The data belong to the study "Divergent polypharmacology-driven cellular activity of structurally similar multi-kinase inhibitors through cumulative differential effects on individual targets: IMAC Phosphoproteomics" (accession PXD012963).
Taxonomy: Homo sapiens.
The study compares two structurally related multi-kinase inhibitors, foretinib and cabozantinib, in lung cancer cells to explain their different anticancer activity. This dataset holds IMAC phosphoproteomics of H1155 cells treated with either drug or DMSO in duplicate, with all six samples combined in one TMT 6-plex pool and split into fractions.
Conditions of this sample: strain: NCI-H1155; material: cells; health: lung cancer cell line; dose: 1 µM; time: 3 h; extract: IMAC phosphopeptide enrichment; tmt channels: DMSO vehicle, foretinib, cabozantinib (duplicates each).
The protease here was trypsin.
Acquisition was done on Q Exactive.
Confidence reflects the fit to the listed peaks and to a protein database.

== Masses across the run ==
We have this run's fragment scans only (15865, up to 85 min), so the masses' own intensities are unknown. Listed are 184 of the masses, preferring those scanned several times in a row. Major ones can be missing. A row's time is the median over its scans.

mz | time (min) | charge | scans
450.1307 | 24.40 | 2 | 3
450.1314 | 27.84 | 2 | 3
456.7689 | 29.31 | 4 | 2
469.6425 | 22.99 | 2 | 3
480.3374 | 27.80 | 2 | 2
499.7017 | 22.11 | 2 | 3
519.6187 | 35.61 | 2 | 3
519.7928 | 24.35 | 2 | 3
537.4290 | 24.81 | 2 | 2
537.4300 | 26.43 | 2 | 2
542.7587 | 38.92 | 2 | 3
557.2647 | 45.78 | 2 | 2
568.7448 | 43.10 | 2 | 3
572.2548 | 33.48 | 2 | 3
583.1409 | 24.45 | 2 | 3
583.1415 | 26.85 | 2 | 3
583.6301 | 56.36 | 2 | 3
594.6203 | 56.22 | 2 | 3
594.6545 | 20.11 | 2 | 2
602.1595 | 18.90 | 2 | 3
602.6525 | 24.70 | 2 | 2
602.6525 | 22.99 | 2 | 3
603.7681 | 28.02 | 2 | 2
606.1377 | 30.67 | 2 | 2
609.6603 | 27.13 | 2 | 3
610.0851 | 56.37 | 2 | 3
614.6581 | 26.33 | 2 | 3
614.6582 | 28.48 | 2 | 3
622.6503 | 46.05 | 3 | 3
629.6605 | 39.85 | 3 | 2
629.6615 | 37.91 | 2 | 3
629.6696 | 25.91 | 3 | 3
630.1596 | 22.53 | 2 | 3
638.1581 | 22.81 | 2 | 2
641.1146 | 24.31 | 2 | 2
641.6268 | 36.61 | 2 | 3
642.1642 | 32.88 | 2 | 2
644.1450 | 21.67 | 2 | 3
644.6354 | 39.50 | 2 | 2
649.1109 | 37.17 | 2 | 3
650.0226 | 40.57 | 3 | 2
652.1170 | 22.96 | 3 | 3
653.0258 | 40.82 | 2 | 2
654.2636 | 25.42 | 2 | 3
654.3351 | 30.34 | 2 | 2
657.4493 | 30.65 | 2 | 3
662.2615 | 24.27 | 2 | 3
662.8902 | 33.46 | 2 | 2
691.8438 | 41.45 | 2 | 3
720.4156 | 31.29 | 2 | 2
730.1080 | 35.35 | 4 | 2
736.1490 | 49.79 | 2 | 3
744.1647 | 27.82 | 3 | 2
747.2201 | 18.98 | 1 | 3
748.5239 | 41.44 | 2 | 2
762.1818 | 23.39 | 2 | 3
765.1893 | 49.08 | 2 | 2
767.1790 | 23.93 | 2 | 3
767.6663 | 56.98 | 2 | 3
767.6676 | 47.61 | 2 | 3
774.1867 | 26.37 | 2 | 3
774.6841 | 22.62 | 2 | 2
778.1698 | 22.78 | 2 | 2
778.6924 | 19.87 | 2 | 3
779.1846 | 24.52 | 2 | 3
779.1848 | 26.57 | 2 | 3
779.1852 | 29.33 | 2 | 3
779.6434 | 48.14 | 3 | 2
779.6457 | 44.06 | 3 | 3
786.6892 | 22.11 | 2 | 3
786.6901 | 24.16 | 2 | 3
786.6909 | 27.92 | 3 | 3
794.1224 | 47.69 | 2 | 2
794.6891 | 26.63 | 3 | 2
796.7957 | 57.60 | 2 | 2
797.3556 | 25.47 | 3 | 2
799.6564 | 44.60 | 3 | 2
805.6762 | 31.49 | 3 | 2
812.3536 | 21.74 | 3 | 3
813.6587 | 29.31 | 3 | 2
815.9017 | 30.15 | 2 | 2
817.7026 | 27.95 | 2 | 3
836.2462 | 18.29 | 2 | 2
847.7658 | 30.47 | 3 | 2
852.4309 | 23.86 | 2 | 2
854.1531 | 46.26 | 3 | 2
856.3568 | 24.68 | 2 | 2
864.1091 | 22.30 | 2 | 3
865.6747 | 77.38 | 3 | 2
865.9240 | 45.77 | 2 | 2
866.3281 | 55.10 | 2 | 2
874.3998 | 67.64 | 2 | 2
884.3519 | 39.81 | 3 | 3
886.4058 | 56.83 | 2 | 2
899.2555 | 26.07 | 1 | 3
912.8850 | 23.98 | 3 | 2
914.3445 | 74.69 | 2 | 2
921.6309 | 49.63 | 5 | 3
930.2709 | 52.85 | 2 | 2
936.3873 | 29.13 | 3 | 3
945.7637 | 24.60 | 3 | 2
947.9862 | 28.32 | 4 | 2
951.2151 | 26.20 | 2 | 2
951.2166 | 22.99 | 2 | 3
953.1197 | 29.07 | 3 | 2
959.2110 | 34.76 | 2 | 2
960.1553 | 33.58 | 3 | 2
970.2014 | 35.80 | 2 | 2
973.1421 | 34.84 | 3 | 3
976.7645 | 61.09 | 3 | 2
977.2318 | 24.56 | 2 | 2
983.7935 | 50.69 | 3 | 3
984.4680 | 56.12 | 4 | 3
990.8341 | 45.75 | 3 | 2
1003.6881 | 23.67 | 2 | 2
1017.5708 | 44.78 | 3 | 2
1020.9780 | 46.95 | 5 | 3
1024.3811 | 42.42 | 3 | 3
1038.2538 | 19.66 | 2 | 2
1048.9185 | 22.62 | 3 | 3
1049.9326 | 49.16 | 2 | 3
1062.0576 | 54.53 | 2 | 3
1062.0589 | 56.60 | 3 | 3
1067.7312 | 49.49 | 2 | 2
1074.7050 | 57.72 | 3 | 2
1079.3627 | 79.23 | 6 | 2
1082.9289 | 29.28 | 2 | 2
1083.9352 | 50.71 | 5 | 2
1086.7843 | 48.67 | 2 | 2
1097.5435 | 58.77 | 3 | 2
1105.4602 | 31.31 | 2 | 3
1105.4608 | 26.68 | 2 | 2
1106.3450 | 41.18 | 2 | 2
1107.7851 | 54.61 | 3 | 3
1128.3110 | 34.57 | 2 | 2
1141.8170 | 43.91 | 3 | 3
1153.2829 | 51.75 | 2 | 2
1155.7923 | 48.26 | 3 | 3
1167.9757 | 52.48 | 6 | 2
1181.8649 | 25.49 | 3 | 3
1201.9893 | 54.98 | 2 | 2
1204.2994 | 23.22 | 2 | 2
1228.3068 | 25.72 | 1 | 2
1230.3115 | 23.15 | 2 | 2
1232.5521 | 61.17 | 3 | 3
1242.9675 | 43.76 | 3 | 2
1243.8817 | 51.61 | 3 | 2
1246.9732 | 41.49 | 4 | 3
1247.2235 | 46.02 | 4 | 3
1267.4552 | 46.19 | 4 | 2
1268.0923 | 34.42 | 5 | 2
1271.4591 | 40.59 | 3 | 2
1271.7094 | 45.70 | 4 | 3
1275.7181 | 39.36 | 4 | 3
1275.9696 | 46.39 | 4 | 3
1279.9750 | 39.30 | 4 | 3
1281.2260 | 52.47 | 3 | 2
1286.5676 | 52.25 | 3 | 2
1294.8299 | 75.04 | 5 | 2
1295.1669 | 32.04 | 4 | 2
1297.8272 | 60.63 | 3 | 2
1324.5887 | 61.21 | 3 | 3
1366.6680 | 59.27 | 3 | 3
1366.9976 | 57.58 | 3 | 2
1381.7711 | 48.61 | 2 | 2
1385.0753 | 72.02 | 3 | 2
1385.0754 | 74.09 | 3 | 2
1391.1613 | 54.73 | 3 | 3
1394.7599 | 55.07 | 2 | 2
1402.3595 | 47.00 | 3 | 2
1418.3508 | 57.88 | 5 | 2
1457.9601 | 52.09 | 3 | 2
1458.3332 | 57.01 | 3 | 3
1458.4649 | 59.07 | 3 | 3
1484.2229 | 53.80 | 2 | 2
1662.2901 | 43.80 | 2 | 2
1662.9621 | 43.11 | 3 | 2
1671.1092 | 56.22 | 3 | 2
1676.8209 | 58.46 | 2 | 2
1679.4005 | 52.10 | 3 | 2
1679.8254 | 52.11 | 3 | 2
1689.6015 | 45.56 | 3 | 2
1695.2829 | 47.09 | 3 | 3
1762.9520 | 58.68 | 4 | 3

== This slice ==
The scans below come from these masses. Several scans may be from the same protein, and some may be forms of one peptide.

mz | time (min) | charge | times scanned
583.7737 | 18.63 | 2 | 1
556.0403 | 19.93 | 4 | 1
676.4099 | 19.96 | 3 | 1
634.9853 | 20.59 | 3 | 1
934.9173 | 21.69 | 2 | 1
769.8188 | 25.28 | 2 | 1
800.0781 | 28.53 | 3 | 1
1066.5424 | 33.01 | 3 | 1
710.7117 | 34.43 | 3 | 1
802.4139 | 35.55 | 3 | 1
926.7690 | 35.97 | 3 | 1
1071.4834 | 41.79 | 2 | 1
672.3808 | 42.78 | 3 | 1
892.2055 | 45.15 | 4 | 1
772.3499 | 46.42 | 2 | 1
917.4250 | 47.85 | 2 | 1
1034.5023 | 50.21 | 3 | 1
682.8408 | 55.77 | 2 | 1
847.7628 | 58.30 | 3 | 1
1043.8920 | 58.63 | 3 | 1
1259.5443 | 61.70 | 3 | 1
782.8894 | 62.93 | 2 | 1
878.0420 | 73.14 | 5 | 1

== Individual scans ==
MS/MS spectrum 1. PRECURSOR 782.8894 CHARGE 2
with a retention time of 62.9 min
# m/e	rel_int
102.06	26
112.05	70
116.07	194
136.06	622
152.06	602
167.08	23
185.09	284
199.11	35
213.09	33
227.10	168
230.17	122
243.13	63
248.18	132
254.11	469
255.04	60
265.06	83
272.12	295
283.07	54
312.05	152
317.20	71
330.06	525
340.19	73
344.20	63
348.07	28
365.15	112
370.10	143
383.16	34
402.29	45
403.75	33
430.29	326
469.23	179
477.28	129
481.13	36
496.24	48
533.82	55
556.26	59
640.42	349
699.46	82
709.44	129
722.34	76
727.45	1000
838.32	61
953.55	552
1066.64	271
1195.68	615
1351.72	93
Matched peaks: 116.07 [y(1)]; 283.07 [y(2)]; 370.10 [y(3)]; 838.32 [y(7)]; 317.20 [b(1)]; 430.29 [b(2)]; 640.42 [b(4)]; 727.45 [b(5)]; 953.55 [b(7)]; 1066.64 [b(8)]; 1195.68 [b(9)]; 185.09 [y(2)-H3PO4]; 265.06 [y(2)-H2O]; 272.12 [y(3)-H3PO4]; 481.13 [y(4)-H2O]; 709.44 [b(5)-H2O]; 1351.72 [b(11)-H3PO4]; 402.29 [a(2)]; 699.46 [a(5)]; 199.11 [internal-PE-CO]; 227.10 [internal-PE]; 243.13 [internal-EL]; 255.04 [internal-SS(+79.97)]; 340.19 [internal-PEL]; 469.23 [internal-PELE]; 556.26 [internal-PELES]; 102.06 [Imm-E]; 230.17 [intact tag]
Putative IDs:
1. (+229.16)-SLPLSPELESS(+79.97)P	99%
Protein: Serine/threonine-protein kinase MRCK gamma (CDC42BPG, Q6DT37)

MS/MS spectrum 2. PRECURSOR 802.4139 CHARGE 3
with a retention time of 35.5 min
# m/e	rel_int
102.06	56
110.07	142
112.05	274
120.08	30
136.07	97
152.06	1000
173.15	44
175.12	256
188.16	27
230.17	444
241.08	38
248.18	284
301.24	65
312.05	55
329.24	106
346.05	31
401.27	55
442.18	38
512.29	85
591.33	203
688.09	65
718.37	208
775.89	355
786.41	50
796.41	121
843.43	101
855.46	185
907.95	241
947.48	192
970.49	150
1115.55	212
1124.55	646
Matched peaks: 175.12 [y(1)]; 512.29 [y(4)]; 855.46 [y(7)]; 970.49 [y(8)]; 786.41 [y(11)²⁺]; 843.43 [y(12)²⁺]; 907.95 [y(13)²⁺]; 329.24 [b(1)]; 591.33 [b(3)]; 718.37 [b(8)²⁺]; 775.89 [b(9)²⁺]; 947.48 [b(12)²⁺]; 301.24 [a(1)]; 796.41 [precursor-H2O³⁺]; 102.06 [Imm-E]; 110.07 [Imm-H]; 120.08 [Imm-F]; 230.17 [intact tag]
Putative IDs:
1. (+229.16)-VFDENK(+229.16)EDDLTELSHR	99%
Protein: Protein diaphanous homolog 2 (DIAPH2, O60879)

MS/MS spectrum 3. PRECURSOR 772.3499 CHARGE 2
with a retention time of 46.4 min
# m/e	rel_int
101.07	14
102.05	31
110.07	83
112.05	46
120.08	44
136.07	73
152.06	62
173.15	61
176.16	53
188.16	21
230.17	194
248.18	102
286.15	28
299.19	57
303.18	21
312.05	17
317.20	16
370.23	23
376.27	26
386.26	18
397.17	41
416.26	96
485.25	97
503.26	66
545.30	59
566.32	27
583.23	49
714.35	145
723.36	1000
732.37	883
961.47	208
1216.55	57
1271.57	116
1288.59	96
Matched peaks: 303.18 [y(3)]; 416.26 [y(4)]; 545.30 [y(5)]; 961.47 [y(8)]; 397.17 [b(1)]; 583.23 [b(3)]; 286.15 [y(3)-NH3]; 370.23 [b(2)-H3PO4]; 485.25 [b(3)-H3PO4]; 723.36 [precursor-H3PO4²⁺]; 102.05 [Imm-E]; 230.17 [intact tag]
Putative IDs:
1. (+229.16)-S(+79.97)ADWTEELGAR	99%
Protein: Formin-2 (FMN2, Q9NZ56)

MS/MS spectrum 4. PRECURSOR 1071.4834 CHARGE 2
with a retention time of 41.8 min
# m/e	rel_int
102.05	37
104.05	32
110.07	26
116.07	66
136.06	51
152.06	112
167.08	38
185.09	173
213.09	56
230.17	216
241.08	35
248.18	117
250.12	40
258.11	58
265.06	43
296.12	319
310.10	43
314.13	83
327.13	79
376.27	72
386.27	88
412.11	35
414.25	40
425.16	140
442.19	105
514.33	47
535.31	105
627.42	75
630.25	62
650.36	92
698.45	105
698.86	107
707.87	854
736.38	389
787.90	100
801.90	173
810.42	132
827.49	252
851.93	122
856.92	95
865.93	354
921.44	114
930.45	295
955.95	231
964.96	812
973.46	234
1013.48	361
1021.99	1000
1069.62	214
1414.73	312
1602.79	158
Matched peaks: 116.07 [y(1)]; 412.11 [y(3)]; 386.27 [b(1)]; 514.33 [b(2)]; 627.42 [b(3)]; 698.45 [b(4)]; 827.49 [b(5)]; 1069.62 [b(7)]; 650.36 [b(9)²⁺]; 1414.73 [b(10)]; 707.87 [b(10)²⁺]; 736.38 [b(11)²⁺]; 1602.79 [b(12)]; 801.90 [b(12)²⁺]; 865.93 [b(13)²⁺]; 930.45 [b(14)²⁺]; 185.09 [y(2)-H3PO4]; 265.06 [y(2)-H2O]; 314.13 [y(3)-H3PO4]; 442.19 [y(4)-H3PO4]; 630.25 [y(6)-H3PO4]; 698.86 [b(10)-H2O²⁺]; 856.92 [b(13)-H2O²⁺]; 921.44 [b(14)-H2O²⁺]; 964.96 [b(15)-H3PO4²⁺]; 258.11 [internal-QE]; 102.05 [Imm-E]; 104.05 [Imm-M]; 230.17 [intact tag]
Putative IDs:
1. (+229.16)-RQLAELETEDGMQES(+79.97)P	99%
Protein: Myotubularin-related protein 9 (MTMR9, Q96QG7)

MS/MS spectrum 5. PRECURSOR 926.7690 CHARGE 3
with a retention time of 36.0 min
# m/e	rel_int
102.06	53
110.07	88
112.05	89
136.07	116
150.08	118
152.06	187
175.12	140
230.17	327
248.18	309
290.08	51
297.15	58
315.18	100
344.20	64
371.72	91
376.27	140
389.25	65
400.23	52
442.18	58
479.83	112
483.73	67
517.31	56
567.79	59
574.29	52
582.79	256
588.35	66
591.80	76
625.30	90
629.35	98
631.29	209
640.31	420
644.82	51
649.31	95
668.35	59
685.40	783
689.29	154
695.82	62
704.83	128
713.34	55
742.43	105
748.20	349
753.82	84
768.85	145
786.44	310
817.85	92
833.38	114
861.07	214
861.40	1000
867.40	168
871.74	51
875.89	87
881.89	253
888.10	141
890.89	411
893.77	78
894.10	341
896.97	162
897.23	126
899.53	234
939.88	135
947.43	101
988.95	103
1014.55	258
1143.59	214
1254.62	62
Matched peaks: 175.12 [y(1)]; 389.25 [y(3)]; 517.31 [y(4)]; 588.35 [y(5)]; 685.40 [y(6)]; 786.44 [y(7)]; 899.53 [y(8)]; 1014.55 [y(9)]; 1143.59 [y(10)]; 689.29 [b(10)²⁺]; 753.82 [b(11)²⁺]; 817.85 [b(12)²⁺]; 939.88 [b(14)²⁺]; 1254.62 [y(11)-NH3]; 629.35 [b(4)-H3PO4]; 315.18 [b(4)-H3PO4²⁺]; 371.72 [b(5)-H3PO4²⁺]; 400.23 [b(6)-H3PO4²⁺]; 483.73 [b(7)-H2O²⁺]; 582.79 [b(9)-H3PO4²⁺]; 640.31 [b(10)-H3PO4²⁺]; 704.83 [b(11)-H3PO4²⁺]; 768.85 [b(12)-H3PO4²⁺]; 833.38 [b(13)-H3PO4²⁺]; 890.89 [b(14)-H3PO4²⁺]; 947.43 [b(15)-H3PO4²⁺]; 893.77 [precursor-H3PO4³⁺]; 297.15 [internal-PAQ]; 102.06 [Imm-E]; 230.17 [intact tag]
Putative IDs:
1. (+229.16)-RSSS(+79.97)LGSYDDEQEDLTPAQLTR selected as M+1	95%
Protein: Protein FAM13A (FAM13A, O94988)

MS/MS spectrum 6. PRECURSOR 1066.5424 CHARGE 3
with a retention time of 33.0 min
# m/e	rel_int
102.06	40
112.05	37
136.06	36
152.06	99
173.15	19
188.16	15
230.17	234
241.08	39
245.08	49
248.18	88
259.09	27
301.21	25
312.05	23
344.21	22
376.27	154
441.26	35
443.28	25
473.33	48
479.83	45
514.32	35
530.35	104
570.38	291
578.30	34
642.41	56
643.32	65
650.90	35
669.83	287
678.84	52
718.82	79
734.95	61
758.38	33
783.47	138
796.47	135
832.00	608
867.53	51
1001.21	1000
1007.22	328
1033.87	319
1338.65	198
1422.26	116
Matched peaks: 376.27 [y(1)]; 473.33 [y(2)]; 570.38 [y(3)]; 796.47 [y(5)]; 650.90 [y(7)²⁺]; 734.95 [y(9)²⁺]; 783.47 [y(10)²⁺]; 832.00 [y(11)²⁺]; 301.21 [b(1)]; 441.26 [b(3)-H3PO4]; 643.32 [b(5)-H3PO4]; 578.30 [b(9)-H3PO4²⁺]; 718.82 [b(11)-H3PO4²⁺]; 867.53 [internal-PPPAFK(+229.16)]; 102.06 [Imm-E]; 230.17 [intact tag]
Putative IDs:
1. (+229.16)-AAS(+79.97)SDQLRDNS(+79.97)PPPAFK(+229.16)PEPPK(+229.16) selected as M+1	65%
2. (+229.16)-AASS(+79.97)DQLRDNS(+79.97)PPPAFK(+229.16)PEPPK(+229.16) selected as M+1	30%
Protein: Tight junction protein 2 (TJP2, Q9UDY2)

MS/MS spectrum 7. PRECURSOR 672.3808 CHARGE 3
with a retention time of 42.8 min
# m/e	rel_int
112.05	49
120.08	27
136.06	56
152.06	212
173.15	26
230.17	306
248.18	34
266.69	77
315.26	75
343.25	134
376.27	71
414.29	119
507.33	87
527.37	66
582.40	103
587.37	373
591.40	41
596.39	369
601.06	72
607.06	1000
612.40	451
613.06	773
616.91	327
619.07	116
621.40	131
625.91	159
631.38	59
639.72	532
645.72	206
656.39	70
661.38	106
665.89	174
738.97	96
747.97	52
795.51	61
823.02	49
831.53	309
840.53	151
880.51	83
Matched peaks: 376.27 [y(1)]; 587.37 [y(3)]; 661.38 [y(7)²⁺]; 343.25 [b(1)]; 414.29 [b(2)]; 527.37 [b(3)]; 631.38 [b(7)²⁺]; 656.39 [y(4)-H3PO4]; 507.33 [y(5)-H3PO4²⁺]; 612.40 [y(7)-H3PO4²⁺]; 596.39 [b(4)-H3PO4]; 582.40 [b(7)-H3PO4²⁺]; 665.89 [b(8)-H3PO4²⁺]; 315.26 [a(1)]; 639.72 [precursor-H3PO4³⁺]; 230.17 [intact tag]
Putative IDs:
1. (+229.16)-IAIS(+79.97)PLK(+229.16)S(+79.97)PNK(+229.16)	99%
Protein: Protein lin-54 homolog (LIN54, Q6MZP7)

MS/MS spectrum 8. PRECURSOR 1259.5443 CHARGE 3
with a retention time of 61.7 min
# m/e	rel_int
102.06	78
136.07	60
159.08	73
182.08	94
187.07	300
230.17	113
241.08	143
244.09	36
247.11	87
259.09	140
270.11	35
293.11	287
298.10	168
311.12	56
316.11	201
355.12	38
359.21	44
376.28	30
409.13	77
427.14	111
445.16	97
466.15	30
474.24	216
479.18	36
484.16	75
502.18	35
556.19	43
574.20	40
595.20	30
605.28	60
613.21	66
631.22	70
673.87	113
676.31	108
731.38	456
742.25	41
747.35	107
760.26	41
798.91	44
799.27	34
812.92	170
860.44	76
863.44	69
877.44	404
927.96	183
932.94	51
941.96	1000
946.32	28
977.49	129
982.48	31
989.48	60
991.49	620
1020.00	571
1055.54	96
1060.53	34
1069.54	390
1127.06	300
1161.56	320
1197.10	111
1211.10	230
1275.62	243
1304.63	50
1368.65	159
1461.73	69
Matched peaks: 182.08 [y(1)]; 311.12 [y(2)]; 359.21 [b(1)]; 474.24 [b(2)]; 605.28 [b(3)]; 676.31 [b(4)]; 747.35 [b(5)]; 860.44 [b(6)]; 989.48 [b(7)]; 673.87 [b(8)²⁺]; 731.38 [b(9)²⁺]; 812.92 [b(10)²⁺]; 877.44 [b(11)²⁺]; 941.96 [b(12)²⁺]; 991.49 [b(13)²⁺]; 1020.00 [b(14)²⁺]; 1069.54 [b(15)²⁺]; 1127.06 [b(16)²⁺]; 293.11 [y(2)-H2O]; 479.18 [y(4)-H2O]; 982.48 [b(13)-H2O²⁺]; 1060.53 [b(15)-H2O²⁺]; 1161.56 [b(17)-H3PO4²⁺]; 1211.10 [b(18)-H3PO4²⁺]; 1275.62 [b(19)-H3PO4²⁺]; 1368.65 [b(21)-H3PO4²⁺]; 159.08 [internal-EG-CO]; 187.07 [internal-EG]; 241.08 [internal-EE-H2O]; 244.09 [internal-GEG]; 259.09 [internal-EE]; 298.10 [internal-EGE-H2O]; 316.11 [internal-EGE]; 445.16 [internal-EGEE]; 102.06 [Imm-E]; 136.07 [Imm-Y]; 230.17 [intact tag]
Putative IDs:
1. (+229.16)-EDMAALEK(+229.16)DYEEVGVDS(+79.97)VEGEGEEEGEEY selected as M+2	99%
Protein: Tubulin alpha-1B chain (TUBA1B, P68363) (or a close relative)

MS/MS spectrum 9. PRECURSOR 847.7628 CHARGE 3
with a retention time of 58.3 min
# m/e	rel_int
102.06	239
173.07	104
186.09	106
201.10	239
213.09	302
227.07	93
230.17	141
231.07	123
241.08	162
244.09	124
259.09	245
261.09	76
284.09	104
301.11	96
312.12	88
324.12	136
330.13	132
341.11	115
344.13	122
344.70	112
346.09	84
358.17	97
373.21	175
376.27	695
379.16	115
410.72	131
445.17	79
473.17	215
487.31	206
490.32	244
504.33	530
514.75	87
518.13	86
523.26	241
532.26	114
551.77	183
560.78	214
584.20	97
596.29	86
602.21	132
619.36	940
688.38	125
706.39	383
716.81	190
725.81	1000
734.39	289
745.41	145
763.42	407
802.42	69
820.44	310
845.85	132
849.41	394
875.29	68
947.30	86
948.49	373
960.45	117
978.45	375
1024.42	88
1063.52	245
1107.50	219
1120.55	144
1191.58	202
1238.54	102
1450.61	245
Matched peaks: 376.27 [y(1)]; 978.45 [y(15)²⁺]; 745.41 [b(4)]; 802.42 [b(5)]; 1120.55 [b(8)]; 102.06 [Imm-E]; 230.17 [intact tag]
Putative IDs:
1. (+229.16)-ELIC(+57.02)GAC(+57.02)SDVSRAQMC(+57.02)PK(+229.16) selected as M+1	30%
Protein: E3 ubiquitin-protein ligase MYCBP2 (MYCBP2, O75592), if the peptide is right

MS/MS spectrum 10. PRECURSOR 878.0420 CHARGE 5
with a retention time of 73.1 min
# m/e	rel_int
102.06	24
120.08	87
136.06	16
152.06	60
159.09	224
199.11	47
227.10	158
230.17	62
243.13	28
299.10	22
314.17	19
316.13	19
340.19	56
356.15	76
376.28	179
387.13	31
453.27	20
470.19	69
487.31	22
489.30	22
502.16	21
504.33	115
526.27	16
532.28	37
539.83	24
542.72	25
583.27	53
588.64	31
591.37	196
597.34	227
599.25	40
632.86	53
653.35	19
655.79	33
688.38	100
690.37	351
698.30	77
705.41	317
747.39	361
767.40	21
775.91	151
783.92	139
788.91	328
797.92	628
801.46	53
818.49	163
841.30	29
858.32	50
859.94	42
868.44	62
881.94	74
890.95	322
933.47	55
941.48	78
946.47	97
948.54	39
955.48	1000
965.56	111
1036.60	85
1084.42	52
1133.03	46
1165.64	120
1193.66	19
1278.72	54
Matched peaks: 376.28 [y(1)]; 504.33 [y(2)]; 591.37 [y(3)]; 705.41 [y(4)]; 818.49 [y(5)]; 965.56 [y(6)]; 1036.60 [y(7)]; 1165.64 [y(8)]; 1278.72 [y(9)]; 489.30 [b(4)²⁺]; 539.83 [b(5)²⁺]; 1193.66 [b(6)]; 597.34 [b(6)²⁺]; 632.86 [b(7)²⁺]; 690.37 [b(8)²⁺]; 747.39 [b(9)²⁺]; 797.92 [b(10)²⁺]; 890.95 [b(11)²⁺]; 955.48 [b(12)²⁺]; 487.31 [y(2)-NH3]; 688.38 [y(4)-NH3]; 801.46 [y(5)-NH3]; 948.54 [y(6)-NH3]; 788.91 [b(10)-H2O²⁺]; 881.94 [b(11)-H2O²⁺]; 946.47 [b(12)-H2O²⁺]; 199.11 [internal-EP-CO]; 227.10 [internal-EP]; 243.13 [internal-EL]; 314.17 [internal-IEA]; 316.13 [internal-WE]; 340.19 [internal-PEL]; 356.15 [internal-EPE]; 387.13 [internal-C(+57.02)PE]; 453.27 [internal-PELI]; 470.19 [internal-PEEN]; 502.16 [internal-DC(+57.02)PE]; 583.27 [internal-PEENL]; 653.35 [internal-PELIEA]; 698.30 [internal-PEENLD]; 102.06 [Imm-E]; 120.08 [Imm-F]; 159.09 [Imm-W]; 230.17 [intact tag]
Putative IDs:
1. (+229.16)-WK(+229.16)GFTDADNTWEPEENLDC(+57.02)PELIEAFLNSQK(+229.16) selected as M+2	90%
2. (+229.16)-WK(+229.16)GFTDADNTWEPEEN(+0.98)LDC(+57.02)PELIEAFLNSQK(+229.16) selected as M+1	10%
Protein: Chromobox protein homolog 3 (CBX3, Q13185)

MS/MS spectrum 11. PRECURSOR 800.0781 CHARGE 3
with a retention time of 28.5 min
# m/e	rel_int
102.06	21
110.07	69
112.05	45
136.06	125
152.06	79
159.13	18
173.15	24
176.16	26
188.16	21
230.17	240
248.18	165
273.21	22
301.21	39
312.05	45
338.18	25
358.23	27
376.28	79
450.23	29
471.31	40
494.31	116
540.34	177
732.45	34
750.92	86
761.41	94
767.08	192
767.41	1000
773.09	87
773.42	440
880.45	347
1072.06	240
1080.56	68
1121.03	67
Matched peaks: 376.28 [y(1)]; 732.45 [y(4)]; 494.31 [y(6)²⁺]; 880.45 [y(13)²⁺]; 301.21 [b(1)]; 358.23 [b(2)]; 471.31 [b(3)]; 540.34 [b(4)-H3PO4]; 273.21 [a(1)]; 767.08 [precursor-H3PO4³⁺]; 102.06 [Imm-E]; 230.17 [intact tag]; 767.41 [precursor-H3PO4³⁺+i]
Putative IDs:
1. (+229.16)-AGLS(+79.97)PANC(+57.02)QSDRVNLEK(+229.16) selected as M+1	85%
Protein: Ribosome biogenesis protein BMS1 homolog (BMS1, Q14692)

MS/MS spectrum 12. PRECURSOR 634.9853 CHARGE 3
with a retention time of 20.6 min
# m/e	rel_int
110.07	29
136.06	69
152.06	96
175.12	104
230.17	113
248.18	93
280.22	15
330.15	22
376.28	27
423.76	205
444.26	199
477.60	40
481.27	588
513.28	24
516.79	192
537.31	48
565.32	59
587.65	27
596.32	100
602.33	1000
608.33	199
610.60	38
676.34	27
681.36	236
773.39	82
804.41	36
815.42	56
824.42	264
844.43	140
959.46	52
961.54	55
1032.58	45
Matched peaks: 175.12 [y(1)]; 444.26 [y(4)]; 423.76 [b(4)²⁺]; 961.54 [b(5)]; 481.27 [b(5)²⁺]; 1032.58 [b(6)]; 516.79 [b(6)²⁺]; 565.32 [b(7)²⁺]; 513.28 [y(5)-H3PO4]; 676.34 [y(6)-H3PO4]; 773.39 [y(7)-H3PO4]; 844.43 [y(8)-H3PO4]; 959.46 [y(9)-H3PO4]; 681.36 [b(9)-H3PO4²⁺]; 602.33 [precursor-H3PO4³⁺]; 230.17 [intact tag]
Putative IDs:
1. (+229.16)-K(+229.16)GSDDAPYS(+79.97)PTAR	99%
Protein: Lysine-specific demethylase PHF2 (PHF2, O75151)

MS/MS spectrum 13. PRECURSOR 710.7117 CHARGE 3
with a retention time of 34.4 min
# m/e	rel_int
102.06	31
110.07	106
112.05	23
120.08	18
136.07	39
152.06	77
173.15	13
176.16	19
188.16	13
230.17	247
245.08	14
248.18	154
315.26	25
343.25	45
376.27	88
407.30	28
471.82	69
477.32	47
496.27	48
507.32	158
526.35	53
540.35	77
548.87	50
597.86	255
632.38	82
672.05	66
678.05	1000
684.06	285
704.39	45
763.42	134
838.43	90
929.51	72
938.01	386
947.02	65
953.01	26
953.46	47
Matched peaks: 376.27 [y(1)]; 507.32 [y(2)]; 343.25 [b(1)]; 407.30 [b(3)²⁺]; 471.82 [b(4)²⁺]; 540.35 [b(5)²⁺]; 597.86 [b(6)²⁺]; 838.43 [y(5)-H3PO4]; 953.46 [y(6)-H3PO4]; 632.38 [b(7)-H3PO4²⁺]; 763.42 [b(9)-H3PO4²⁺]; 315.26 [a(1)]; 678.05 [precursor-H3PO4³⁺]; 110.07 [Imm-H]; 120.08 [Imm-F]; 230.17 [intact tag]
Putative IDs:
1. (+229.16)-ILK(+229.16)EHDS(+79.97)FDMK(+229.16)	99%
Protein: tRNA (32-2'-O)-methyltransferase regulator THADA (THADA, Q6YHU6)

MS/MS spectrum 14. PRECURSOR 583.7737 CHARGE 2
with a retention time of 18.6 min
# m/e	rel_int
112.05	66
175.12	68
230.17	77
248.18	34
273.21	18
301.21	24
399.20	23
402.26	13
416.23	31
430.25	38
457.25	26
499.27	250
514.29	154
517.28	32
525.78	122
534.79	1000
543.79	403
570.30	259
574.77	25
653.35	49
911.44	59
Matched peaks: 175.12 [y(1)]; 416.23 [y(4)]; 570.30 [y(6)]; 301.21 [b(1)]; 430.25 [b(2)]; 399.20 [y(4)-NH3]; 499.27 [b(3)-H3PO4]; 653.35 [b(5)-H3PO4]; 273.21 [a(1)]; 402.26 [a(2)]; 534.79 [precursor-H3PO4²⁺]; 574.77 [precursor-H2O²⁺]; 230.17 [intact tag]
Putative IDs:
1. (+229.16)-AES(+79.97)PGPGSR	99%
Protein: E3 ubiquitin-protein ligase MYCBP2 (MYCBP2, O75592)

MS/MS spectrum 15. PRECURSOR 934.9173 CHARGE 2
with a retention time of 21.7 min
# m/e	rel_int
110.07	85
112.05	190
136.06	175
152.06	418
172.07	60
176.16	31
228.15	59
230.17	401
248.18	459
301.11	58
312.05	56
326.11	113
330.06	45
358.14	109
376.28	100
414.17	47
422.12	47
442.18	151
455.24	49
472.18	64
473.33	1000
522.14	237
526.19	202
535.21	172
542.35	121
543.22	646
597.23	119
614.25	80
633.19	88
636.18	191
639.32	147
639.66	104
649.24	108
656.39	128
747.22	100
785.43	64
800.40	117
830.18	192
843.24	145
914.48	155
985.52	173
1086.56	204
Matched peaks: 376.28 [y(1)]; 473.33 [y(2)]; 301.11 [b(3)]; 358.14 [b(4)]; 472.18 [b(5)]; 543.22 [b(6)]; 614.25 [b(7)]; 542.35 [y(3)-H3PO4]; 656.39 [y(4)-H3PO4]; 785.43 [y(5)-H3PO4]; 914.48 [y(6)-H3PO4]; 985.52 [y(7)-H3PO4]; 1086.56 [y(8)-H3PO4]; 526.19 [b(6)-NH3]; 597.23 [b(7)-NH3]; 172.07 [internal-GN]; 230.17 [intact tag]
Putative IDs:
1. (+42.01)-SGNGNAAATAEENS(+79.97)PK(+229.16)	99%
Protein: Porphobilinogen deaminase (HMBS, P08397)

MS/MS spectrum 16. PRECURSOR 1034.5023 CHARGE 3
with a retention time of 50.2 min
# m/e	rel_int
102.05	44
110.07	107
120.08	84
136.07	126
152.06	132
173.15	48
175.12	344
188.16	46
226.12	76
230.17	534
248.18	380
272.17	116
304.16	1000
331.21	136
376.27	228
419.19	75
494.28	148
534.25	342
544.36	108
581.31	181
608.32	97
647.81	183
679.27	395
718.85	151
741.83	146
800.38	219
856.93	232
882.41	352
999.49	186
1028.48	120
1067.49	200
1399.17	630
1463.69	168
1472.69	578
Matched peaks: 175.12 [y(1)]; 304.16 [y(2)]; 419.19 [y(3)]; 679.27 [y(5)]; 741.83 [y(10)²⁺]; 331.21 [b(1)]; 494.28 [b(2)]; 581.31 [b(3)]; 882.41 [b(5)]; 1067.49 [b(7)]; 102.05 [Imm-E]; 230.17 [intact tag]
Putative IDs:
1. (+229.16)-TYSWDNAQVILVGNK(+229.16)C(+57.02)DMEDER	45%
2. (+229.16)-TYSWDNAQVLLVGNK(+229.16)C(+57.02)DMEDER	45%
Protein: Ras-related protein Rab-3C (RAB3C, Q96E17) (or a close relative)

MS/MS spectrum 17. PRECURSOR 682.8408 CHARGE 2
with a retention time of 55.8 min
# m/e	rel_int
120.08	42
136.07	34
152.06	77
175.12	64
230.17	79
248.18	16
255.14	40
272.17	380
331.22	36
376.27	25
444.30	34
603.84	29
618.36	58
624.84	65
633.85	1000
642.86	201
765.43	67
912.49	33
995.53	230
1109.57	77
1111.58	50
Matched peaks: 175.12 [y(1)]; 272.17 [y(2)]; 331.22 [b(1)]; 444.30 [b(2)]; 618.36 [b(4)]; 765.43 [b(5)]; 912.49 [b(6)]; 255.14 [y(2)-NH3]; 995.53 [b(7)-H3PO4]; 633.85 [precursor-H3PO4²⁺]; 120.08 [Imm-F]; 230.17 [intact tag]
Putative IDs:
1. (+229.16)-TLSSFFT(+79.97)PR	99%
Protein: DNA ligase 1 (LIG1, P18858)

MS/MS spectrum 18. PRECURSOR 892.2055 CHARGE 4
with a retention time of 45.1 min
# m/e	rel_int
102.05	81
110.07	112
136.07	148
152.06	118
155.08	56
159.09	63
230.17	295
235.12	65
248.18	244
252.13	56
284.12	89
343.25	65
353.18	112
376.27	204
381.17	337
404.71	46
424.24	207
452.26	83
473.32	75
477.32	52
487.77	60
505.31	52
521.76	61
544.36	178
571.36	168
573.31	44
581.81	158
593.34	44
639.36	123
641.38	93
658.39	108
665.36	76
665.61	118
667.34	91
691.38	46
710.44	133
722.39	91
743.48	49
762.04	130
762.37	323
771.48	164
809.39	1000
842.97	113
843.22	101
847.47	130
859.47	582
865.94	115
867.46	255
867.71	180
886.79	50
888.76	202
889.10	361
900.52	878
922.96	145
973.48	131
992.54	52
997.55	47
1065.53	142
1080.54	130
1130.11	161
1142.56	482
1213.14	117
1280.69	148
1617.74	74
Matched peaks: 376.27 [y(1)]; 544.36 [y(3)]; 404.71 [y(5)²⁺]; 521.76 [y(7)²⁺]; 809.39 [y(25)⁴⁺]; 593.34 [b(3)]; 710.44 [y(5)-H3PO4]; 1617.74 [b(13)-NH3]; 1213.14 [b(19)-H3PO4²⁺]; 867.46 [precursor-H3PO4⁴⁺]; 102.05 [Imm-E]; 110.07 [Imm-H]; 230.17 [intact tag]; 867.71 [precursor-H3PO4⁴⁺+i]
Putative IDs:
1. (+229.16)-TVYLQS(+79.97)ALSSSTSAEK(+229.16)FPSPHPS(+79.97)PAK(+229.16) selected as M+1	45%
2. (+229.16)-TVYLQSALSSSTSAEK(+229.16)FPS(+79.97)PHPS(+79.97)PAK(+229.16) selected as M+1	10%
Protein: Etoposide-induced protein 2.4 homolog (EI24, O14681), if the peptide is right

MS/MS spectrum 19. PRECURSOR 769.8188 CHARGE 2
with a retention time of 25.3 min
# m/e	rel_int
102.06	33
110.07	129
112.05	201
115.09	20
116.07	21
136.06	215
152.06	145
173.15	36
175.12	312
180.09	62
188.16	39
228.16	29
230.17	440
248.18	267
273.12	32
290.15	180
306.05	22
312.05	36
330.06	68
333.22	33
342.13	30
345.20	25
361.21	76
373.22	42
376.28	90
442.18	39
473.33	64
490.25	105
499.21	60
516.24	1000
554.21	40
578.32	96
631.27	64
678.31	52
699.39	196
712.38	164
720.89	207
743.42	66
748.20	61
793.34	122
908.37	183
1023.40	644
Matched peaks: 175.12 [y(1)]; 290.15 [y(2)]; 516.24 [y(4)]; 631.27 [y(5)]; 361.21 [b(1)]; 490.25 [b(2)]; 678.31 [b(4)]; 793.34 [b(5)]; 908.37 [b(6)]; 1023.40 [b(7)]; 273.12 [y(2)-NH3]; 499.21 [y(4)-NH3]; 333.22 [a(1)]; 342.13 [internal-DPE]; 102.06 [Imm-E]; 230.17 [intact tag]
Putative IDs:
1. (+229.16)-MEGMDDDPEDR	99%
Protein: Tight junction protein 2 (TJP2, Q9UDY2)

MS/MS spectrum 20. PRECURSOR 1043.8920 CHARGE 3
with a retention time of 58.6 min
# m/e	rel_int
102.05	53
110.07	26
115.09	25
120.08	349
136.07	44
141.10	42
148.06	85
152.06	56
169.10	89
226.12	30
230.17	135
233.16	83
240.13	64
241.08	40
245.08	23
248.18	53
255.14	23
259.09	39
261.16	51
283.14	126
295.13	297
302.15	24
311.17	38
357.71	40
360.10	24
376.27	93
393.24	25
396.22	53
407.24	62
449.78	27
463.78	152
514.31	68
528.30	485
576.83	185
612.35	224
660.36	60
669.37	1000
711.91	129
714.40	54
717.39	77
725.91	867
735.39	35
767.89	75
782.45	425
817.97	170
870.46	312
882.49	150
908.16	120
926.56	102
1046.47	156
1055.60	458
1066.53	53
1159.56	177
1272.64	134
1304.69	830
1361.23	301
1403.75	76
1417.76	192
Matched peaks: 148.06 [y(1)]; 295.13 [y(2)]; 714.40 [b(5)]; 357.71 [b(5)²⁺]; 407.24 [b(6)²⁺]; 926.56 [b(7)]; 463.78 [b(7)²⁺]; 1055.60 [b(8)]; 528.30 [b(8)²⁺]; 576.83 [b(9)²⁺]; 612.35 [b(10)²⁺]; 669.37 [b(11)²⁺]; 725.91 [b(12)²⁺]; 782.45 [b(13)²⁺]; 817.97 [b(14)²⁺]; 882.49 [b(15)²⁺]; 717.39 [b(12)-NH3²⁺]; 141.10 [internal-PA-CO]; 169.10 [internal-PA]; 233.16 [internal-LF-CO]; 241.08 [internal-EE-H2O]; 245.08 [internal-DE]; 259.09 [internal-EE]; 261.16 [internal-LF]; 283.14 [internal-PAN]; 360.10 [internal-DED]; 396.22 [internal-PANL]; 102.05 [Imm-E]; 120.08 [Imm-F]; 230.17 [intact tag]
Putative IDs:
1. (+229.16)-RAAGEVLEPANLLAEEK(+229.16)DEDLLFE	99%
Protein: V-type proton ATPase subunit D (ATP6V1D, Q9Y5K8)

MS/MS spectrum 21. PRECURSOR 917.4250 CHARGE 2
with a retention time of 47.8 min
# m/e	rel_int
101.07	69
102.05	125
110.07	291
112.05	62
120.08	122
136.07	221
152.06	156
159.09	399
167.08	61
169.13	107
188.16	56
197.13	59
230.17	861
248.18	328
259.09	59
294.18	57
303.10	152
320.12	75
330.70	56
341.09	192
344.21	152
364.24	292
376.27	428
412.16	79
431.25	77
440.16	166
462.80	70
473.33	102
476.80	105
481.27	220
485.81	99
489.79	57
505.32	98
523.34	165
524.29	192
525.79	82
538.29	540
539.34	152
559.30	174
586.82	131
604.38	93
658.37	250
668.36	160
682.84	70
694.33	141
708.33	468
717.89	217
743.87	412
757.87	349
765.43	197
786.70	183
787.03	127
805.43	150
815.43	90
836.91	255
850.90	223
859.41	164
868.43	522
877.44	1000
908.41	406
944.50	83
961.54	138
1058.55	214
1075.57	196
Matched peaks: 320.12 [y(2)]; 344.21 [b(1)]; 431.25 [b(2)]; 559.30 [b(3)]; 658.37 [b(4)]; 805.43 [b(5)]; 961.54 [b(6)]; 481.27 [b(6)²⁺]; 1075.57 [b(7)]; 538.29 [b(7)²⁺]; 586.82 [b(8)²⁺]; 708.33 [b(9)²⁺]; 757.87 [b(10)²⁺]; 850.90 [b(11)²⁺]; 1058.55 [b(7)-NH3]; 868.43 [precursor-H3PO4²⁺]; 908.41 [precursor-H2O²⁺]; 440.16 [internal-PY(+79.97)V]; 101.07 [Imm-Q]; 120.08 [Imm-F]; 159.09 [Imm-W]; 230.17 [intact tag]
Putative IDs:
1. (+229.16)-NSQVFRNPY(+79.97)VWD	99%
Protein: G-protein coupled receptor family C group 5 member C (GPRC5C, Q9NQ84)

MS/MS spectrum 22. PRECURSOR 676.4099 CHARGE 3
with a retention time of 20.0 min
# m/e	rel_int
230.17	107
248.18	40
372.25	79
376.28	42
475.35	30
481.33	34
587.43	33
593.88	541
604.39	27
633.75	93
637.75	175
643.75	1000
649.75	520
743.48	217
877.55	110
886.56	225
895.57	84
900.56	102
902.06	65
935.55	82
Matched peaks: 376.28 [y(1)]; 475.35 [y(2)]; 604.39 [y(3)]; 481.33 [y(4)²⁺]; 593.88 [y(6)²⁺]; 587.43 [b(1)]; 743.48 [b(3)-H3PO4]; 372.25 [b(3)-H3PO4²⁺]; 643.75 [precursor-H3PO4³⁺]; 230.17 [intact tag]
Putative IDs:
1. (+229.16)-K(+229.16)SS(+79.97)PQK(+229.16)EVK(+229.16)	95%
2. (+229.16)-K(+229.16)S(+79.97)SPQK(+229.16)EVK(+229.16)	5%
Protein: Ubiquitin carboxyl-terminal hydrolase 14 (USP14, P54578)

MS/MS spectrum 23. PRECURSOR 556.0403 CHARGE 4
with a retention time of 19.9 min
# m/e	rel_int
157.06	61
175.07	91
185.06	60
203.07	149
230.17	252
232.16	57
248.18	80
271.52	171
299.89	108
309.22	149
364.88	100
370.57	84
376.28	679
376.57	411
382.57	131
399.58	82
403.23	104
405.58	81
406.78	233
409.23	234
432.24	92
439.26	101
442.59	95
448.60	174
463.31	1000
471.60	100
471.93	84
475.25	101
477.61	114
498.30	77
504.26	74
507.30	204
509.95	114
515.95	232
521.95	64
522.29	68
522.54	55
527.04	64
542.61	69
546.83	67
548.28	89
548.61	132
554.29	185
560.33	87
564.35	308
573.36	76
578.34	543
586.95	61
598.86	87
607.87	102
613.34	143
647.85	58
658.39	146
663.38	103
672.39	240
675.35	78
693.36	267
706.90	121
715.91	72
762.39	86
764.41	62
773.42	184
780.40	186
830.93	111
Matched peaks: 376.28 [y(1)]; 463.31 [y(2)]; 232.16 [y(2)²⁺]; 578.34 [y(3)]; 693.36 [y(4)]; 780.40 [y(5)]; 613.34 [b(6)²⁺]; 409.23 [b(6)³⁺]; 586.95 [b(11)³⁺]; 560.33 [y(3)-H2O]; 675.35 [y(4)-H2O]; 762.39 [y(5)-H2O]; 406.78 [b(3)-H3PO4²⁺]; 564.35 [b(6)-H3PO4²⁺]; 607.87 [b(7)-H3PO4²⁺]; 647.85 [b(7)-H2O²⁺]; 672.39 [b(8)-H3PO4²⁺]; 715.91 [b(9)-H3PO4²⁺]; 773.42 [b(10)-H3PO4²⁺]; 830.93 [b(11)-H3PO4²⁺]; 175.07 [internal-SD-CO]; 185.06 [internal-SD-H2O]; 203.07 [internal-SD]; 230.17 [intact tag]
Putative IDs:
1. (+229.16)-RK(+229.16)S(+79.97)LSDSESDDSK(+229.16)	85%
2. (+229.16)-RK(+229.16)SLS(+79.97)DSESDDSK(+229.16)	10%
Protein: Chromobox protein homolog 3 (CBX3, Q13185)

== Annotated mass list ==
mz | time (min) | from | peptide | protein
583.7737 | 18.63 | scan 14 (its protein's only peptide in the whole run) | (+229.16)-AES(+79.97)PGPGSR | MYCBP2 (rests on one peptide)
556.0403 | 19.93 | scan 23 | (+229.16)-RK(+229.16)S(+79.97)LSDSESDDSK(+229.16) (site uncertain) | CBX3
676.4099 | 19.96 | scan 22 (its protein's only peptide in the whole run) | (+229.16)-K(+229.16)SS(+79.97)PQK(+229.16)EVK(+229.16) (site uncertain) | USP14 (rests on one peptide)
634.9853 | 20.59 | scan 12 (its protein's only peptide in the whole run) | (+229.16)-K(+229.16)GSDDAPYS(+79.97)PTAR | PHF2 (rests on one peptide)
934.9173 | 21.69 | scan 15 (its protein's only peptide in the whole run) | (+42.01)-SGNGNAAATAEENS(+79.97)PK(+229.16) | HMBS (rests on one peptide)
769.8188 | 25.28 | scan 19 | (+229.16)-MEGMDDDPEDR | TJP2
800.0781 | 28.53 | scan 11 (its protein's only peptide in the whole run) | (+229.16)-AGLS(+79.97)PANC(+57.02)QSDRVNLEK(+229.16) selected as M+1 | BMS1 (rests on one peptide)
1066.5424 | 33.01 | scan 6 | (+229.16)-AAS(+79.97)SDQLRDNS(+79.97)PPPAFK(+229.16)PEPPK(+229.16) selected as M+1 (site uncertain) | TJP2
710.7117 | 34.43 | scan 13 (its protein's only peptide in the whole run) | (+229.16)-ILK(+229.16)EHDS(+79.97)FDMK(+229.16) | THADA (rests on one peptide)
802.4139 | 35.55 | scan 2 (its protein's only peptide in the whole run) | (+229.16)-VFDENK(+229.16)EDDLTELSHR | DIAPH2 (rests on one peptide)
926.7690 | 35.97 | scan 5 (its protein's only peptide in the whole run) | (+229.16)-RSSS(+79.97)LGSYDDEQEDLTPAQLTR selected as M+1 | FAM13A (rests on one peptide)
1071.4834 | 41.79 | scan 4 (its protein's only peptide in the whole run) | (+229.16)-RQLAELETEDGMQES(+79.97)P | MTMR9 (rests on one peptide)
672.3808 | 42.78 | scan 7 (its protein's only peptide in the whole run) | (+229.16)-IAIS(+79.97)PLK(+229.16)S(+79.97)PNK(+229.16) | LIN54 (rests on one peptide)
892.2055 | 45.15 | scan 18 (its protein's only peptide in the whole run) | (+229.16)-TVYLQS(+79.97)ALSSSTSAEK(+229.16)FPSPHPS(+79.97)PAK(+229.16) selected as M+1 (only a guess) | EI24, if the peptide is right (rests on one peptide)
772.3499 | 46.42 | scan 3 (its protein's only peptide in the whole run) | (+229.16)-S(+79.97)ADWTEELGAR | FMN2 (rests on one peptide)
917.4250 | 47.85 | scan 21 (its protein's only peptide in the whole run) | (+229.16)-NSQVFRNPY(+79.97)VWD | GPRC5C (rests on one peptide)
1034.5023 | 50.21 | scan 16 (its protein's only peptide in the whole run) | (+229.16)-TYSWDNAQVILVGNK(+229.16)C(+57.02)DMEDER (I or L uncertain) | RAB3C (or a close relative) (rests on one peptide)
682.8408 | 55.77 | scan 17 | (+229.16)-TLSSFFT(+79.97)PR | LIG1
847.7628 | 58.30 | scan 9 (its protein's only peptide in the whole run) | (+229.16)-ELIC(+57.02)GAC(+57.02)SDVSRAQMC(+57.02)PK(+229.16) selected as M+1 (only a guess) | MYCBP2, if the peptide is right (rests on one peptide)
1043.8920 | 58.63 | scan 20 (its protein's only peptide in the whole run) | (+229.16)-RAAGEVLEPANLLAEEK(+229.16)DEDLLFE | ATP6V1D (rests on one peptide)
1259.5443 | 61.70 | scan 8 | (+229.16)-EDMAALEK(+229.16)DYEEVGVDS(+79.97)VEGEGEEEGEEY selected as M+2 | TUBA1B (or a close relative)
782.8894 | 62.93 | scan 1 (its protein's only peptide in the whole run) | (+229.16)-SLPLSPELESS(+79.97)P | CDC42BPG (rests on one peptide)
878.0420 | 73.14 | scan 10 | (+229.16)-WK(+229.16)GFTDADNTWEPEENLDC(+57.02)PELIEAFLNSQK(+229.16) selected as M+2 | CBX3

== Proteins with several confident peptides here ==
- Scans 6 and 19: 2 peptides of Tight junction protein 2 (TJP2, Q9UDY2). These scans cover residues 890-900 and 976-997 of its 1190 residues.
- Scans 10 and 23: 2 peptides of Chromobox protein homolog 3 (CBX3, Q13185). These scans cover residues 51-81 and 91-103 of its 183 residues.